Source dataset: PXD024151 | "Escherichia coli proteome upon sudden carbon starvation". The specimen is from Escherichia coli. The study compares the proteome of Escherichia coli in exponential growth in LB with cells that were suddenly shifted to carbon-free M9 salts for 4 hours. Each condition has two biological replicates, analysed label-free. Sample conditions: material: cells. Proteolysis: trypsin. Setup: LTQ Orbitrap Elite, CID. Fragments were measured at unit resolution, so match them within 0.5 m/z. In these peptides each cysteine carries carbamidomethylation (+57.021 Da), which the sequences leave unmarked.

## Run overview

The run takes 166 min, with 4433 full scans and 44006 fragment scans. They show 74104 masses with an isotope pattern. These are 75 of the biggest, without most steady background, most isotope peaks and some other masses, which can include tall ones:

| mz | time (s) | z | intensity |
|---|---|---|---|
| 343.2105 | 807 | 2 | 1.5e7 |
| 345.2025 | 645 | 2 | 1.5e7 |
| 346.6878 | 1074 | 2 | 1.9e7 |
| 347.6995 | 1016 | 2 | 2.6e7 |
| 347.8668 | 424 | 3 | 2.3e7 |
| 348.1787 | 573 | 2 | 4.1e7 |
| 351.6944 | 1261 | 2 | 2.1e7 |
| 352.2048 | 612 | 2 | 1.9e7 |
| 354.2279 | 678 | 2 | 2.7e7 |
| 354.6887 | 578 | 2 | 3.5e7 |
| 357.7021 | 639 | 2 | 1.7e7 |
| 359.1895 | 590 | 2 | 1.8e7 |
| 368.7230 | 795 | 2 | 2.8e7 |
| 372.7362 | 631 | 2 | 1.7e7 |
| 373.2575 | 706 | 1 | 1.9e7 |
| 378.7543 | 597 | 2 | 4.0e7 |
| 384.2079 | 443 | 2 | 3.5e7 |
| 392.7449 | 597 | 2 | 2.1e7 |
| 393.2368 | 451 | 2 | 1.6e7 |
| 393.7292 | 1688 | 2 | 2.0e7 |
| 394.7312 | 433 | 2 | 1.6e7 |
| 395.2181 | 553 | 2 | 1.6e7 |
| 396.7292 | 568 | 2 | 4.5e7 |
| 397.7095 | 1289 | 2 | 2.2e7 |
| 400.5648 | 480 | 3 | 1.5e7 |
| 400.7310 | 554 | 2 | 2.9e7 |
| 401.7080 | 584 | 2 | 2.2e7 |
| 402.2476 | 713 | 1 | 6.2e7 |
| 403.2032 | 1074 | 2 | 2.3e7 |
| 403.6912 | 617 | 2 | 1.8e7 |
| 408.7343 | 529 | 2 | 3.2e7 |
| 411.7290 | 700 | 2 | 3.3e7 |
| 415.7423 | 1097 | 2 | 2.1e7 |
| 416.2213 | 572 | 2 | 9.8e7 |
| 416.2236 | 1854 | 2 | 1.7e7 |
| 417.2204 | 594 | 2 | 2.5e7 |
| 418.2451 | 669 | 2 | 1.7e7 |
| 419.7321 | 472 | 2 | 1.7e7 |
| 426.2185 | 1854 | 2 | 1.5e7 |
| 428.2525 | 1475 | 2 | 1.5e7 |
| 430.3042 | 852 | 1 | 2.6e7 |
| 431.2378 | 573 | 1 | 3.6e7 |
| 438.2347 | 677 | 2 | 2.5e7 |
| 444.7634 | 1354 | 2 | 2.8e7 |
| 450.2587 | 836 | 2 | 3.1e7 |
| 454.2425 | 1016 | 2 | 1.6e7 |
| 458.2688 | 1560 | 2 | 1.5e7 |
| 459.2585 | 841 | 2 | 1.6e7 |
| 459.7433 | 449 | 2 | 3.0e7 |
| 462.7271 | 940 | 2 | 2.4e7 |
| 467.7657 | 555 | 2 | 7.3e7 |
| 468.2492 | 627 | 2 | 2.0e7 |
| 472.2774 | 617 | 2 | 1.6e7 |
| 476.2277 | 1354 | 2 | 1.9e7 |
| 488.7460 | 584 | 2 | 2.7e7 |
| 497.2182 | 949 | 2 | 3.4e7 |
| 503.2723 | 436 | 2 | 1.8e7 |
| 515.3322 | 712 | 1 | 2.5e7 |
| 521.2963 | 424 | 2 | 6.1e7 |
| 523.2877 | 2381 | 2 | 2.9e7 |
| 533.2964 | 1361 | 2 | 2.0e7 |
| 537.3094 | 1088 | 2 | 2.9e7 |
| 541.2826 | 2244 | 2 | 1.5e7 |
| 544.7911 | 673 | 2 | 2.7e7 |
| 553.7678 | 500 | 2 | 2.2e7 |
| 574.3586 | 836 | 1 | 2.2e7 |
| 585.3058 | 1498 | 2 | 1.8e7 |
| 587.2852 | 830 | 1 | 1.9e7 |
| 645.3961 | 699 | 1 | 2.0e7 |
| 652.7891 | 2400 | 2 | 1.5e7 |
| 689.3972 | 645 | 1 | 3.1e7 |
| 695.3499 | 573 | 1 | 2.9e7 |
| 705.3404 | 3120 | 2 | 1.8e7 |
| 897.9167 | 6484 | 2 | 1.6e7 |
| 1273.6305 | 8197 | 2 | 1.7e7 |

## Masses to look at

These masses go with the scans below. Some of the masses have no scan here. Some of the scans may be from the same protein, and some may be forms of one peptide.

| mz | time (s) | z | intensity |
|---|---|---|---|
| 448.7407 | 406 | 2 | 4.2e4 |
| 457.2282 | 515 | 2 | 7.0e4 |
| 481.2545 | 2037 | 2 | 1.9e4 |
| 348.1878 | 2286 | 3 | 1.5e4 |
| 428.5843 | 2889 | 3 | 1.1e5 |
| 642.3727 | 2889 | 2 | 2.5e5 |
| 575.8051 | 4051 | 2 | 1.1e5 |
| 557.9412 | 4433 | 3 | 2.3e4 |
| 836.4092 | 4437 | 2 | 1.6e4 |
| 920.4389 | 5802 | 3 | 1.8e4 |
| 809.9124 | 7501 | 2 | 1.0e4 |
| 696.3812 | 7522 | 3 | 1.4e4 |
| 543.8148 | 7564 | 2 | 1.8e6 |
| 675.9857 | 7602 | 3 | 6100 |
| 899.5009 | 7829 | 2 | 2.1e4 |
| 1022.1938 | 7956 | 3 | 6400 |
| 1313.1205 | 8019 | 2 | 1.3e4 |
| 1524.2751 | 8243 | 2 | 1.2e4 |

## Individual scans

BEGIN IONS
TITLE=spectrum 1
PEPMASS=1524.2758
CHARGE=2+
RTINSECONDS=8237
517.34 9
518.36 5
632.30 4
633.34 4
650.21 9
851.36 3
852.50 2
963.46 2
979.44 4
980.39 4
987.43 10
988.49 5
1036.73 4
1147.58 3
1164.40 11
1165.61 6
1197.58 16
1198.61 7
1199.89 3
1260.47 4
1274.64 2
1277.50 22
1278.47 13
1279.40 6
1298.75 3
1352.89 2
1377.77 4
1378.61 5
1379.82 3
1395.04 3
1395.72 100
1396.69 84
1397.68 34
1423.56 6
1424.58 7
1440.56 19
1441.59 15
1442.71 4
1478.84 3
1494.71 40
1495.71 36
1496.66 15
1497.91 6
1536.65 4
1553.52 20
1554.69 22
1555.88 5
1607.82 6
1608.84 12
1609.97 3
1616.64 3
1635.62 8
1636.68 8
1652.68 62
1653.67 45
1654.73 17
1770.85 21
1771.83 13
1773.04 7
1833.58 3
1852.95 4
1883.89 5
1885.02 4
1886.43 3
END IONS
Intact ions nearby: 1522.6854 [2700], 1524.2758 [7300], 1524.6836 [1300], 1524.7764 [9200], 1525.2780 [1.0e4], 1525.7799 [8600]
Possible sequences:
#1 [Gln->pyro-Glu]-QHQSADNSQGQLYIVPTPIGNLADITQR	99%
Source protein: Ribosomal RNA small subunit methyltransferase I (rsmI, P67088)
Ion assignments: 1395.72 = y13+, 1396.69 = y13+ iso1, 1652.68 = b15+, 1653.67 = b15+ iso1, 1494.71 = y14+, 1495.71 = y14+ iso1, 1277.50 = b12+, 1554.69 = b14+ iso1, 1770.85 = y16+, 1553.52 = b14+, 1440.56 = b13+, 1197.58 = y11+, 1441.59 = b13+ iso1, 1771.83 = y16+ iso1, 1278.47 = b12+ iso1, 1164.40 = b11+, 987.43 = y9+, 650.21 = b6+, 517.34 = y4+, 1636.68 = b15-NH3+ iso1, 1635.62 = b15-NH3+, 1198.61 = y11+ iso1, 1424.58 = b13-NH3+ iso1, 1423.56 = b13-NH3+, 1607.82 = y15+, 1883.89 = y17+, 988.49 = y9+ iso1, 1378.61 = y13-NH3+, 1885.02 = y17+ iso1, 979.44 = b9+, 632.30 = y5+, 1260.47 = b12-NH3+, 1536.65 = b14-NH3+, 1377.77 = y13-H2O+, 1298.75 = y12+, 851.36 = b8+

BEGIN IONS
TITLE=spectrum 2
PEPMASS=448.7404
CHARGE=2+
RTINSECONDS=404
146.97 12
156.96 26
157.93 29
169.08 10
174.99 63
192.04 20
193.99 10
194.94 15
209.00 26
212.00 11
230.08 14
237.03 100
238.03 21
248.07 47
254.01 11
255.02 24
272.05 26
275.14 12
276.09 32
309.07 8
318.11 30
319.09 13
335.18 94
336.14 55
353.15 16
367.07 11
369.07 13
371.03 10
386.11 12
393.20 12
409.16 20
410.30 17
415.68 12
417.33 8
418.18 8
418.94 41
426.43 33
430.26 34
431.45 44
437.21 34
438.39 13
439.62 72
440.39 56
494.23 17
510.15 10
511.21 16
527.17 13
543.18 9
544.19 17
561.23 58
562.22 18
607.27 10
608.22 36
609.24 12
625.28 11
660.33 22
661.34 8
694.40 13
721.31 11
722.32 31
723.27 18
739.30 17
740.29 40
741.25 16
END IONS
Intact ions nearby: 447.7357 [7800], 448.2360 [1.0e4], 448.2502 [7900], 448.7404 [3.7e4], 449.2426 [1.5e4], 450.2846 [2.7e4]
Possible sequences:
#1 RPVTGNN[Ammonia-loss]R	35%
#2 RPVTGN[Ammonia-loss]NR	20%
These differ only in where the modification sits.
Source protein: Large ribosomal subunit protein bL28 (rpmB, P0A7M4), if the peptide is right
Ion assignments (top candidate): 237.03 = b2-NH3+, 335.18 = b3-H2O+, 439.62 = prec-H2O++, 174.99 = y1+, 740.29 = y7+, 722.32 = b7+, 156.96 = y1-H2O+, 272.05 = y2+, 255.02 = y2-NH3+, 723.27 = b7+ iso1, 544.19 = y5+, 494.23 = b5-NH3+, 741.25 = y7+ iso1, 353.15 = b3+, 511.21 = b5+, 369.07 = y3-NH3+, 386.11 = y3+, 254.01 = b2+ or y2-H2O+, 625.28 = b6+, 607.27 = b6-H2O+

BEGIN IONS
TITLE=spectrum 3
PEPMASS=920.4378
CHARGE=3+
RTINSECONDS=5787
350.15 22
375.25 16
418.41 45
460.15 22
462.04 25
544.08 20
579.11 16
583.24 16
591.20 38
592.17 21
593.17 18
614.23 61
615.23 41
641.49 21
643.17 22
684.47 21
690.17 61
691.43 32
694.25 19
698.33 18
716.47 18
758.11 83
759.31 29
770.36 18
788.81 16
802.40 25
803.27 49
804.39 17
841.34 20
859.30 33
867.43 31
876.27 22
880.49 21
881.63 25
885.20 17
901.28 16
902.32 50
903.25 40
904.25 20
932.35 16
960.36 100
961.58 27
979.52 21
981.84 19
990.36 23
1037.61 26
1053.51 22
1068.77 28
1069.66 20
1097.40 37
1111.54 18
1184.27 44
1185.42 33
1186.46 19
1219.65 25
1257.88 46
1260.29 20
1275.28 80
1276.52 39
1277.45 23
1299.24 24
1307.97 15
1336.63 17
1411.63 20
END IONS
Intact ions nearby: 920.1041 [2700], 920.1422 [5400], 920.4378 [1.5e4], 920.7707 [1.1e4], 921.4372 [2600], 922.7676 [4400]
Possible sequences:
#1 M[Oxidation]AMHGVDTPIDYLNSHGTSTPVGDVK selected as M+1	50%
#2 M[Oxidation]AMHGVDTPIDYLN[Deamidated]SHGTSTPVGDVK	20%
#3 MAM[Oxidation]HGVDTPIDYLN[Deamidated]SHGTSTPVGDVK	10%
Source protein: 3-oxoacyl-[acyl-carrier-protein] synthase 1 (fabB, P0A953)
Ion assignments (top candidate): 960.36 = y10+, 758.11 = b7+, 614.23 = y6+, 902.32 = y17++, 1184.27 = b11+ or y12+, 1097.40 = y11+, 859.30 = b8+, 759.31 = b7+ iso1, 802.40 = y8+, 350.15 = b3+, 643.17 = b6+, 1411.63 = y14+, 544.08 = b5+

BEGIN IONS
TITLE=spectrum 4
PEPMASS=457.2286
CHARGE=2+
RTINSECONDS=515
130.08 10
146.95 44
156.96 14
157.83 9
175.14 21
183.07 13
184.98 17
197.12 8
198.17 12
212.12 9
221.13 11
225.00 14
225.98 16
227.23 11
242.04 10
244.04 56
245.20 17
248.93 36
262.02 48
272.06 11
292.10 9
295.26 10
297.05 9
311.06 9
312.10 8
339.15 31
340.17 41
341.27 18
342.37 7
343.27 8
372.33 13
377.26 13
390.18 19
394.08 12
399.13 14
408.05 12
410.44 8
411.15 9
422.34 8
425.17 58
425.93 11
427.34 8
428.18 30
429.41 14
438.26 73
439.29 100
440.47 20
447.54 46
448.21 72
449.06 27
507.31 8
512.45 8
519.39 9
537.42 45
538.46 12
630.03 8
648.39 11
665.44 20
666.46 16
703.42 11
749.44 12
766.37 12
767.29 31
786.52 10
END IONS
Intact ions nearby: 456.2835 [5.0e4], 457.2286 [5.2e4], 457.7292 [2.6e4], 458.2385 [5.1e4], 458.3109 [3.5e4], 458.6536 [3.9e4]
Possible sequences:
#1 M[Oxidation]TQFKDK	99%
Source protein: Tryptophan--tRNA ligase (trpS, P00954)
Ion assignments: 448.21 = prec-H2O++, 262.02 = y2+, 537.42 = y4+, 146.95 = y1+, 248.93 = b2+, 767.29 = b6+, 665.44 = y5+, 390.18 = y3+, 377.26 = b3+, 538.46 = y4+ iso1, 766.37 = y6+, 221.13 = a2+, 130.08 = y1-NH3+

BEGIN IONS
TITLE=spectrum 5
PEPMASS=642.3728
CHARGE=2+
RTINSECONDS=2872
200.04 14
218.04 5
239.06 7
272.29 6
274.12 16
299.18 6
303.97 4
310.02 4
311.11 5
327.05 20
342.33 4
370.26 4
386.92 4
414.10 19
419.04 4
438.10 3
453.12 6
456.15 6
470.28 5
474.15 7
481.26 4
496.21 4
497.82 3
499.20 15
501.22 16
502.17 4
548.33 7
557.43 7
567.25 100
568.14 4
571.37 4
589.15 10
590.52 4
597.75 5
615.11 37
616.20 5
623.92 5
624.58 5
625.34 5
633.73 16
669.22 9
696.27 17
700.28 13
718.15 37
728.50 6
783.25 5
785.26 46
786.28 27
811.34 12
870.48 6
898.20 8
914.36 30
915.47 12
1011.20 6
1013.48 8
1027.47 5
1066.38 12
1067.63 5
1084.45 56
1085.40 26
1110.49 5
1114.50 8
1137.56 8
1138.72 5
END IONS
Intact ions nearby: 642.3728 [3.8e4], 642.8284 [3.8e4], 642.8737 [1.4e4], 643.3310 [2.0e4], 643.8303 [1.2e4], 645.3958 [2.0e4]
Possible sequences:
#1 AKGLEGINSPVAK	99%
Source protein: Aspartate--tRNA ligase (aspS, P21889)
Ion assignments: 1084.45 = y11+, 785.26 = y8+, 615.11 = y6+, 914.36 = y9+, 786.28 = y8+ iso1, 1085.40 = y11+ iso1, 414.10 = y4+, 501.22 = y5+, 499.20 = b5+, 200.04 = b2+, 1066.38 = b11+, 915.47 = y9+ iso1, 669.22 = b7+, 1137.56 = b12+, 239.06 = b3-H2O+, 616.20 = y6+ iso1, 218.04 = y2+, 1138.72 = b12+ iso1, 783.25 = b8+, 1027.47 = y10+, 481.26 = b5-H2O+, 502.17 = y5+ iso1

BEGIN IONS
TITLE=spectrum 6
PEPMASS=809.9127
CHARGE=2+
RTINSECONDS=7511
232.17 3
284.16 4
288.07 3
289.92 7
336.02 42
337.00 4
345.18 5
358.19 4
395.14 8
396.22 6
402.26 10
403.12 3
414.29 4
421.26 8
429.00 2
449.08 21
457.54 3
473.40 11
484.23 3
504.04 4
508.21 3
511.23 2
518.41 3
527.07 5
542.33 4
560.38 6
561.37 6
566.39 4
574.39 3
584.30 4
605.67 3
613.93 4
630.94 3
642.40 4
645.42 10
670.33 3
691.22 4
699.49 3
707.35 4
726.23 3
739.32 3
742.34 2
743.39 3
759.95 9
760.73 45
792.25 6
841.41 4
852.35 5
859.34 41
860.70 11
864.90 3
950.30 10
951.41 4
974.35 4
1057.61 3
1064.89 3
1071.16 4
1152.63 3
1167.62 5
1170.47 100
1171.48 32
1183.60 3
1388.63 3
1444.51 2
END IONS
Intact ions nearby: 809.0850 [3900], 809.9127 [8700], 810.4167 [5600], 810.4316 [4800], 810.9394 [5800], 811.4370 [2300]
Possible sequences:
#1 GDYLPDVVDATAGLGR	99%
Source protein: Ribosomal RNA small subunit methyltransferase J (rsmJ, P68568)
Ion assignments: 1170.47 = y12+, 760.73 = y8+, 336.02 = b3+, 859.34 = y9+, 1171.48 = y12+ iso1, 449.08 = b4+, 473.40 = y5+, 402.26 = y4+, 645.42 = y7+, 345.18 = y3+, 642.40 = y13++, 974.35 = b9+, 574.39 = y6+, 1152.63 = y12-H2O+, 403.12 = y4+ iso1, 232.17 = y2+, 1444.51 = b15+

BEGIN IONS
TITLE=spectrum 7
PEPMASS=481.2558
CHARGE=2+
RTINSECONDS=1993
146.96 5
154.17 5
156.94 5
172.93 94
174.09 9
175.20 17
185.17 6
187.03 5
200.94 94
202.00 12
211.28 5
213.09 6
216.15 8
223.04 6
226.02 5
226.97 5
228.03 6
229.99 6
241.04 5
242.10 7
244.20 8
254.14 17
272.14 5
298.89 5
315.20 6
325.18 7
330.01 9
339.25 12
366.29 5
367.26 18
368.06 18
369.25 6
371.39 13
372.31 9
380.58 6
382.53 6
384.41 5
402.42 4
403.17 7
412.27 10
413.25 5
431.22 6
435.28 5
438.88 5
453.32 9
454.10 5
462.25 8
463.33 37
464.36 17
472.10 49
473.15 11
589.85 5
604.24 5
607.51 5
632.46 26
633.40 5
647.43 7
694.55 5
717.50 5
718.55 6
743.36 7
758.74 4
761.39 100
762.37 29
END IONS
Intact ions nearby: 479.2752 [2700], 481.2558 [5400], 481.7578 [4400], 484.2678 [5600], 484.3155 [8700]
Possible sequences:
#1 TVEGYPAPK	99%
Source protein: tRNA U34 carboxymethyltransferase (cmoB, Q8XCH5)
Ion assignments: 761.39 = y7+, 172.93 = a2+, 200.94 = b2+, 472.10 = prec-H2O++, 762.37 = y7+ iso1, 632.46 = y6+, 412.27 = y4+, 330.01 = b3+, 244.20 = y2+, 647.43 = b6+, 743.36 = y7-H2O+, 315.20 = y3+, 633.40 = y6+ iso1

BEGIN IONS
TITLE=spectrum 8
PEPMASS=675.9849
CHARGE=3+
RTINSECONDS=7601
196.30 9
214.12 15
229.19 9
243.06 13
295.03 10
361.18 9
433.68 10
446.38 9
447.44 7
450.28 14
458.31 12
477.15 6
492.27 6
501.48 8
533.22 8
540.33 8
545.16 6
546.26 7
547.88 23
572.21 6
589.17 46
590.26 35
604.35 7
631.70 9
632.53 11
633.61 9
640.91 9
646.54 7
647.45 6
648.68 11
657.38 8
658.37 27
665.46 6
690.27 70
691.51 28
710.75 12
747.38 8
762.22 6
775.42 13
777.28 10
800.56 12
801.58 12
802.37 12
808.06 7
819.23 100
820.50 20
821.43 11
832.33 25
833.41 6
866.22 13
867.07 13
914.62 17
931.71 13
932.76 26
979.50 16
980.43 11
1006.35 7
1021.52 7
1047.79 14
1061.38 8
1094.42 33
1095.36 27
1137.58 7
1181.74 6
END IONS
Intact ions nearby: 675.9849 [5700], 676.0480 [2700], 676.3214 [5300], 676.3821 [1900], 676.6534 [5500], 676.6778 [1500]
Possible sequences:
#1 FM[Oxidation]DDHGFLDIETPMLTK	99%
Source protein: Aspartate--tRNA ligase (aspS, P21889)
Ion assignments: 819.23 = y7+, 690.27 = y6+, 589.17 = y5+, 1094.42 = b9+, 1095.36 = b9+ iso1, 547.88 = b9++, 979.50 = b8+, 866.22 = b7+, 802.37 = y7-NH3+, 980.43 = b8+ iso1, 433.68 = b7++, 295.03 = b2+, 361.18 = y3+, 501.48 = y13+++, 604.35 = b10++, 492.27 = y4+

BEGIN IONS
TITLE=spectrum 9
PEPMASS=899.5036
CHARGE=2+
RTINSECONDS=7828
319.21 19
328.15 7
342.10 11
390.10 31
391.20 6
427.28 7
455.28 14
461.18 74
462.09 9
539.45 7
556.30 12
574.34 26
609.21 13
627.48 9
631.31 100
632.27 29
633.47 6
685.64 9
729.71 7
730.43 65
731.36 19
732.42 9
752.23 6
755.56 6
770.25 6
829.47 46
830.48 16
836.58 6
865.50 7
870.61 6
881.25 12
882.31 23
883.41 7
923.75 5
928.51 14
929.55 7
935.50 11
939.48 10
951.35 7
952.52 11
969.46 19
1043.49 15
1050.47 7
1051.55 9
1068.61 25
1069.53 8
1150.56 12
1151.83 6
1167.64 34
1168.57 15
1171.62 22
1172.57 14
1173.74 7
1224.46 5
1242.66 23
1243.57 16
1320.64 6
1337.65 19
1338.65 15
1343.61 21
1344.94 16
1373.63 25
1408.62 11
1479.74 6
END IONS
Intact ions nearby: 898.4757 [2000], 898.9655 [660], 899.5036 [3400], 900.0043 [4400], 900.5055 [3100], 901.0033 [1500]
Possible sequences:
#1 NINLTAQDVVVGIAASGR	99%
Source protein: N-acetylmuramic acid 6-phosphate etherase (murQ, P76535)
Ion assignments: 631.31 = y7+, 461.18 = y5+, 730.43 = y8+, 829.47 = y9+, 1167.64 = b11+, 390.10 = y4+, 632.27 = y7+ iso1, 574.34 = y6+, 1068.61 = b10+, 1242.66 = y13+, 1171.62 = y12+, 1343.61 = y14+, 969.46 = b9+, 1337.65 = b13+, 731.36 = y8+ iso1, 319.21 = y3+, 1243.57 = y13+ iso1, 830.48 = y9+ iso1, 1338.65 = b13+ iso1, 1168.57 = b11+ iso1, 1043.49 = y11+, 928.51 = y10+, 455.28 = b4+, 1172.57 = y12+ iso1, 609.21 = b6-H2O+, 556.30 = b5+, 1150.56 = b11-NH3+, 1408.62 = b14+, 952.52 = b9-NH3+, 342.10 = b3+, 1051.55 = b10-NH3+, 627.48 = b6+, 462.09 = y5+ iso1, 1069.53 = b10+ iso1, 1050.47 = b10-H2O+, 929.55 = y10+ iso1, 427.28 = a4+, 951.35 = b9-H2O+, 755.56 = b7+, 1479.74 = b15+, 1320.64 = b13-NH3+, 391.20 = y4+ iso1

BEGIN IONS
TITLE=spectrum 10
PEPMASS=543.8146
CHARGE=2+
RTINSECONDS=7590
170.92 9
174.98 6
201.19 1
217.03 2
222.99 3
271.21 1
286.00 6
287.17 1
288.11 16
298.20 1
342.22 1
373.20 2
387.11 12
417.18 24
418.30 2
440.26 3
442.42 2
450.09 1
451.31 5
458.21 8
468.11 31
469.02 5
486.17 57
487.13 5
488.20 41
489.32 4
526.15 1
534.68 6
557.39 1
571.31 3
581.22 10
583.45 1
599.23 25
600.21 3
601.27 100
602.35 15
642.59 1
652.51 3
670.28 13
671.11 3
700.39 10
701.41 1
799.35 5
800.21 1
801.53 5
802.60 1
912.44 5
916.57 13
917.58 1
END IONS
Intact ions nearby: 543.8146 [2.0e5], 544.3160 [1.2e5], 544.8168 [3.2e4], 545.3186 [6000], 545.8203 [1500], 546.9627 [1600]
Possible sequences:
#1 GIDTVLAELR	99%
Source protein: Large ribosomal subunit protein bL28 (rpmB, P0A7M4)
Ion assignments: 601.27 = y5+, 486.17 = b5+, 488.20 = y4+, 468.11 = b5-H2O+, 599.23 = b6+, 417.18 = y3+, 288.11 = y2+, 602.35 = y5+ iso1, 916.57 = y8+, 670.28 = b7+, 387.11 = b4+, 581.22 = b6-H2O+, 700.39 = y6+, 170.92 = b2+, 458.21 = a5+, 534.68 = prec-H2O++, 174.98 = y1+, 286.00 = b3+, 912.44 = b9+, 469.02 = b5-H2O+ iso1, 801.53 = y7+, 799.35 = b8+, 487.13 = b5+ iso1, 489.32 = y4+ iso1, 600.21 = b6+ iso1, 571.31 = a6+, 671.11 = b7+ iso1, 418.30 = y3+ iso1, 917.58 = y8+ iso1, 701.41 = y6+ iso1, 800.21 = b8+ iso1, 802.60 = y7+ iso1

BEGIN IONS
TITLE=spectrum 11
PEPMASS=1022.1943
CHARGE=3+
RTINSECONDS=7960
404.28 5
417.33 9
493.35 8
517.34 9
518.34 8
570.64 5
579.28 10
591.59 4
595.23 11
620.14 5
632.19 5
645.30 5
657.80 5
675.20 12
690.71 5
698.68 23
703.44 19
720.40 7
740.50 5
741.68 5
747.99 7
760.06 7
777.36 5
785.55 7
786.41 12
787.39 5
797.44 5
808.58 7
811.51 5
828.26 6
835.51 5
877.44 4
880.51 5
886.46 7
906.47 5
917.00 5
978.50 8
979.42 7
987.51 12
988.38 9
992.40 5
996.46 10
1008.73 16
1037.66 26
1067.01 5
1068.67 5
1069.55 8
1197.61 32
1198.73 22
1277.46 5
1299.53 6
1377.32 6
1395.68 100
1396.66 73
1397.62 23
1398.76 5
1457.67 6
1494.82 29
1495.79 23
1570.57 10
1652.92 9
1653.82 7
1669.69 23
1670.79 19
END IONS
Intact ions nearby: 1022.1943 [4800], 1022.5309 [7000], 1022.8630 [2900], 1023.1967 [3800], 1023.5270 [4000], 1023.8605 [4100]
Compared with scan 1, this peptide measures about 17.02 Da heavier. Recurring here: scan 1's y4+, y5+, y9+, y11+, y13+ and y14+. Moved by the same mass: scan 1's b9+ to 996.46, b13+ to 1457.67, b14+ to 1570.57, b15+ to 1669.69.
Possible sequences:
#1 QHQSADNSQGQLYIVPTPIGNLADITQR	90%
Source protein: Ribosomal RNA small subunit methyltransferase I (rsmI, P67088)
Ion assignments: 1395.68 = y13+, 1396.66 = y13+ iso1, 1197.61 = y11+, 1494.82 = y14+, 1495.79 = y14+ iso1, 1669.69 = b15+, 698.68 = y13++, 1198.73 = y11+ iso1, 703.44 = y6+, 1670.79 = b15+ iso1, 987.51 = y9+, 1570.57 = b14+, 996.46 = b9+, 517.34 = y4+, 988.38 = y9+ iso1, 978.50 = b9-H2O+, 747.99 = y14++, 1457.67 = b13+, 632.19 = y5+, 1277.46 = b12-NH3+, 835.51 = b15++, 404.28 = y3+

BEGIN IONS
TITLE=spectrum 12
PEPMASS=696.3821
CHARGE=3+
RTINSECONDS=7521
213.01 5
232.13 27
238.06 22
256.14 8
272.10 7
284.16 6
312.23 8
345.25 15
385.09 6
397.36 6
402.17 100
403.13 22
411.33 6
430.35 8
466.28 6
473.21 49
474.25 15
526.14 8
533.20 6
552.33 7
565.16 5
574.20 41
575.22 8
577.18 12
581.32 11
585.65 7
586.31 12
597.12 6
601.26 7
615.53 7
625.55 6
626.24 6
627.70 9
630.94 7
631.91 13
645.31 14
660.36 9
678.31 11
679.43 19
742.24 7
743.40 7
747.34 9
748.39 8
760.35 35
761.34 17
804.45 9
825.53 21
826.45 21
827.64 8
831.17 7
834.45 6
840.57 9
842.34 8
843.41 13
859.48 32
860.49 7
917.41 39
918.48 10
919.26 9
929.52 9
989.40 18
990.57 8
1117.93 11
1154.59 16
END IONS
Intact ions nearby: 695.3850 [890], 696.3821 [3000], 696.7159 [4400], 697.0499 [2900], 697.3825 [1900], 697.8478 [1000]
Against scan 6, this peptide measures about 468.31 Da heavier. Recurring here: scan 6's y2+, y3+, y4+, y5+, y6+, y7+, y8+ and y9+. Moved by the same mass: scan 6's b3+ to 804.45 (b8+ here), b4+ to 917.41 (b9+ here).
Possible sequences:
#1 AVGIKGDYLPDVVDATAGLGR	99%
Source protein: Ribosomal RNA small subunit methyltransferase J (rsmJ, P68568)
Ion assignments: 402.17 = y4+, 473.21 = y5+, 574.20 = y6+, 917.41 = b9+, 760.35 = y8+, 859.48 = y9+, 232.13 = y2+, 403.13 = y4+ iso1, 761.34 = y8+ iso1, 474.25 = y5+ iso1, 345.25 = y3+, 645.31 = y7+, 843.41 = b17++, 918.48 = b9+ iso1, 804.45 = b8+, 575.22 = y6+ iso1, 842.34 = y9-NH3+, 526.14 = b6+, 430.35 = y9++, 742.24 = y8-H2O+, 743.40 = y8-NH3+, 860.49 = y9+ iso1, 585.65 = y12++, 385.09 = y4-NH3+, 834.45 = b17-H2O++, 565.16 = b11++

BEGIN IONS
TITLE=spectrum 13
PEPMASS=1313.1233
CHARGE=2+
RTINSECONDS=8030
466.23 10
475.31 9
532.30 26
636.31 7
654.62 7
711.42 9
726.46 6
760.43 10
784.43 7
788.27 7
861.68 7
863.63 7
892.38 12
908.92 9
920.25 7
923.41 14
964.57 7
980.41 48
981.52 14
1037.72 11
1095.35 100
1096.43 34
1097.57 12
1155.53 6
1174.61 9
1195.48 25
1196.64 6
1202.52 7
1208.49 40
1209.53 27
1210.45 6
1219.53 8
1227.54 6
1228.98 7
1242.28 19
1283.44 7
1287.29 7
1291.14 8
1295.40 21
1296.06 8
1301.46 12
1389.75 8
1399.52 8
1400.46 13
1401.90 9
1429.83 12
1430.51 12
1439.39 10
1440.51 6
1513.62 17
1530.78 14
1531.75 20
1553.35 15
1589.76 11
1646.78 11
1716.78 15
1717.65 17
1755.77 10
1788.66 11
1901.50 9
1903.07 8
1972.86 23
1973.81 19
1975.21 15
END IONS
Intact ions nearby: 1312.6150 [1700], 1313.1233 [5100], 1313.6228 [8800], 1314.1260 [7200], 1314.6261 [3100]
Possible sequences:
#1 AAPENAVANAYDMVIN[Deamidated]GYEVGGGSVR	95%
Source protein: Aspartate--tRNA ligase (aspS, P21889)
Ion assignments: 1095.35 = y11+, 980.41 = y10+, 1208.49 = y12+, 1096.43 = y11+ iso1, 1209.53 = y12+ iso1, 532.30 = y6+, 1972.86 = y19+, 1973.81 = y19+ iso1, 1242.28 = y24++, 1717.65 = y16+ iso1, 1513.62 = b15-NH3+, 1716.78 = y16+, 1530.78 = b15+, 981.52 = y10+ iso1, 923.41 = y9+, 1400.46 = b14-NH3+, 892.38 = b10-NH3+, 1301.46 = b13-NH3+, 466.23 = b5-NH3+, 760.43 = y8+, 475.31 = y5+, 1399.52 = b14-H2O+, 636.31 = b7-NH3+, 654.62 = y13++

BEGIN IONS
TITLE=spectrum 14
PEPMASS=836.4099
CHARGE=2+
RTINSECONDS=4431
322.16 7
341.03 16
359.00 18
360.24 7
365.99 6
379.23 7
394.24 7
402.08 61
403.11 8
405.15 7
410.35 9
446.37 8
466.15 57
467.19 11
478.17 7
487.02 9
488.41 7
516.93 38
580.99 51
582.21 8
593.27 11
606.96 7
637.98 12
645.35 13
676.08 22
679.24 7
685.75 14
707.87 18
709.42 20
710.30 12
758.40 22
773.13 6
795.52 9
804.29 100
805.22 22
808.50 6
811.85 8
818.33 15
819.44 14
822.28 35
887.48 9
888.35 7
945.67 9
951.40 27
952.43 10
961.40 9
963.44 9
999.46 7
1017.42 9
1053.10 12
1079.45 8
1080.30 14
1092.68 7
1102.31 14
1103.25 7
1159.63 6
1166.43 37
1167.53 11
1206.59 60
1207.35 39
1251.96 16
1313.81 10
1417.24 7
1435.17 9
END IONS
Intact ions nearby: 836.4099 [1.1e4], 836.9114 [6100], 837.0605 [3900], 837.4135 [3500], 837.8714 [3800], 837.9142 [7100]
Possible sequences:
#1 SGITFSQELKDSGM[Oxidation]R	99%
Source protein: 3-oxoacyl-[acyl-carrier-protein] synthase 1 (fabB, P0A953)
Ion assignments: 1206.59 = b11+, 466.15 = y4+, 580.99 = y5+, 1166.43 = y10+, 822.28 = y7+, 951.40 = y8+, 709.42 = y6+, 359.00 = b4+, 707.87 = y12++, 341.03 = b4-H2O+, 1167.53 = y10+ iso1, 467.19 = y4+ iso1, 593.27 = b6+, 952.43 = y8+ iso1, 963.44 = b9+, 1079.45 = y9+, 488.41 = b5-H2O+, 478.17 = a5+, 379.23 = y3+, 322.16 = y2+

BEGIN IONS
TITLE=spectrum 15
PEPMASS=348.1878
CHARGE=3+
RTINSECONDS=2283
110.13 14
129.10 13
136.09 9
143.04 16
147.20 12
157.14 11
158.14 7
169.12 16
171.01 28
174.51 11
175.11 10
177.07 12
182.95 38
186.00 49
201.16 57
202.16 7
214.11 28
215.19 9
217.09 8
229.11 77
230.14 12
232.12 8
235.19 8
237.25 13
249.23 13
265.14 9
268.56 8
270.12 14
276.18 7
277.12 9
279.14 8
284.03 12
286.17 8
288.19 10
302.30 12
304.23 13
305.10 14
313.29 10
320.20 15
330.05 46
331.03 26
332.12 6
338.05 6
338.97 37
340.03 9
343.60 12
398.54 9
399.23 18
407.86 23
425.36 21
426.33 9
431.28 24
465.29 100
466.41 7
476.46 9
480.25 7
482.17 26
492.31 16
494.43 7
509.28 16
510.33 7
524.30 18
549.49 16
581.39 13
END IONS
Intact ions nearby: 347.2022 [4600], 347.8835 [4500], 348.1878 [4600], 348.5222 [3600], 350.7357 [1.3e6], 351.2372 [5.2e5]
Possible sequences:
#1 LDQHGGFIR	99%
Source protein: N-acetylmuramic acid 6-phosphate etherase (murQ, P76535)
Ion assignments: 465.29 = y8++, 229.11 = b2+, 201.16 = a2+, 407.86 = y7++, 492.31 = y4+, 110.13 = imm H, 175.11 = y1+, 288.19 = y2+, 276.18 = b5++, 494.43 = b4+

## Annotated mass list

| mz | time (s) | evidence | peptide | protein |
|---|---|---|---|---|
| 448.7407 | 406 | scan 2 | RPVTGNN[Ammonia-loss]R (only a guess) | rpmB, if the peptide is right |
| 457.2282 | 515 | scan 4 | M[Oxidation]TQFKDK | trpS |
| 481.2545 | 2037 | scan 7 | TVEGYPAPK | cmoB |
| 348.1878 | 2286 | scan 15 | LDQHGGFIR | murQ |
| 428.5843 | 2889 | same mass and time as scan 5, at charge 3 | AKGLEGINSPVAK | aspS |
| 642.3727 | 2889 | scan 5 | AKGLEGINSPVAK | aspS |
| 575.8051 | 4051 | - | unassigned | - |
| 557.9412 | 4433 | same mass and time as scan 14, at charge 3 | SGITFSQELKDSGM[Oxidation]R | fabB |
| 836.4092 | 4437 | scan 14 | SGITFSQELKDSGM[Oxidation]R | fabB |
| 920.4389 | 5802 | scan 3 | M[Oxidation]AMHGVDTPIDYLNSHGTSTPVGDVK selected as M+1 (modification uncertain) | fabB |
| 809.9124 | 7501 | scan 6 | GDYLPDVVDATAGLGR | rsmJ |
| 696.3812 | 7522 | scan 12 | AVGIKGDYLPDVVDATAGLGR | rsmJ |
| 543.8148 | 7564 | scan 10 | GIDTVLAELR | rpmB |
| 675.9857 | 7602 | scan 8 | FM[Oxidation]DDHGFLDIETPMLTK | aspS |
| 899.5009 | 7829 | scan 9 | NINLTAQDVVVGIAASGR | murQ |
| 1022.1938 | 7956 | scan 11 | QHQSADNSQGQLYIVPTPIGNLADITQR | rsmI |
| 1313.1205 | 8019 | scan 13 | AAPENAVANAYDMVIN[Deamidated]GYEVGGGSVR | aspS |
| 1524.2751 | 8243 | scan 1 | [Gln->pyro-Glu]-QHQSADNSQGQLYIVPTPIGNLADITQR | rsmI |

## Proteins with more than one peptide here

- Scans 3 and 14: 2 peptides of 3-oxoacyl-[acyl-carrier-protein] synthase 1 (fabB, P0A953). These scans cover residues 31-45 and 283-308 of its 406 residues.
- Scans 5, 8 and 13: 3 peptides of Aspartate--tRNA ligase (aspS, P21889). These scans cover residues 151-167, 358-370 and 464-489 of its 590 residues.
- Scans 6 and 12: 2 peptides of Ribosomal RNA small subunit methyltransferase J (rsmJ, P68568). These scans cover residues 81-101 of its 250 residues.
- Scans 9 and 15: 2 peptides of N-acetylmuramic acid 6-phosphate etherase (murQ, P76535). These scans cover residues 126-143 and 284-292 of its 298 residues.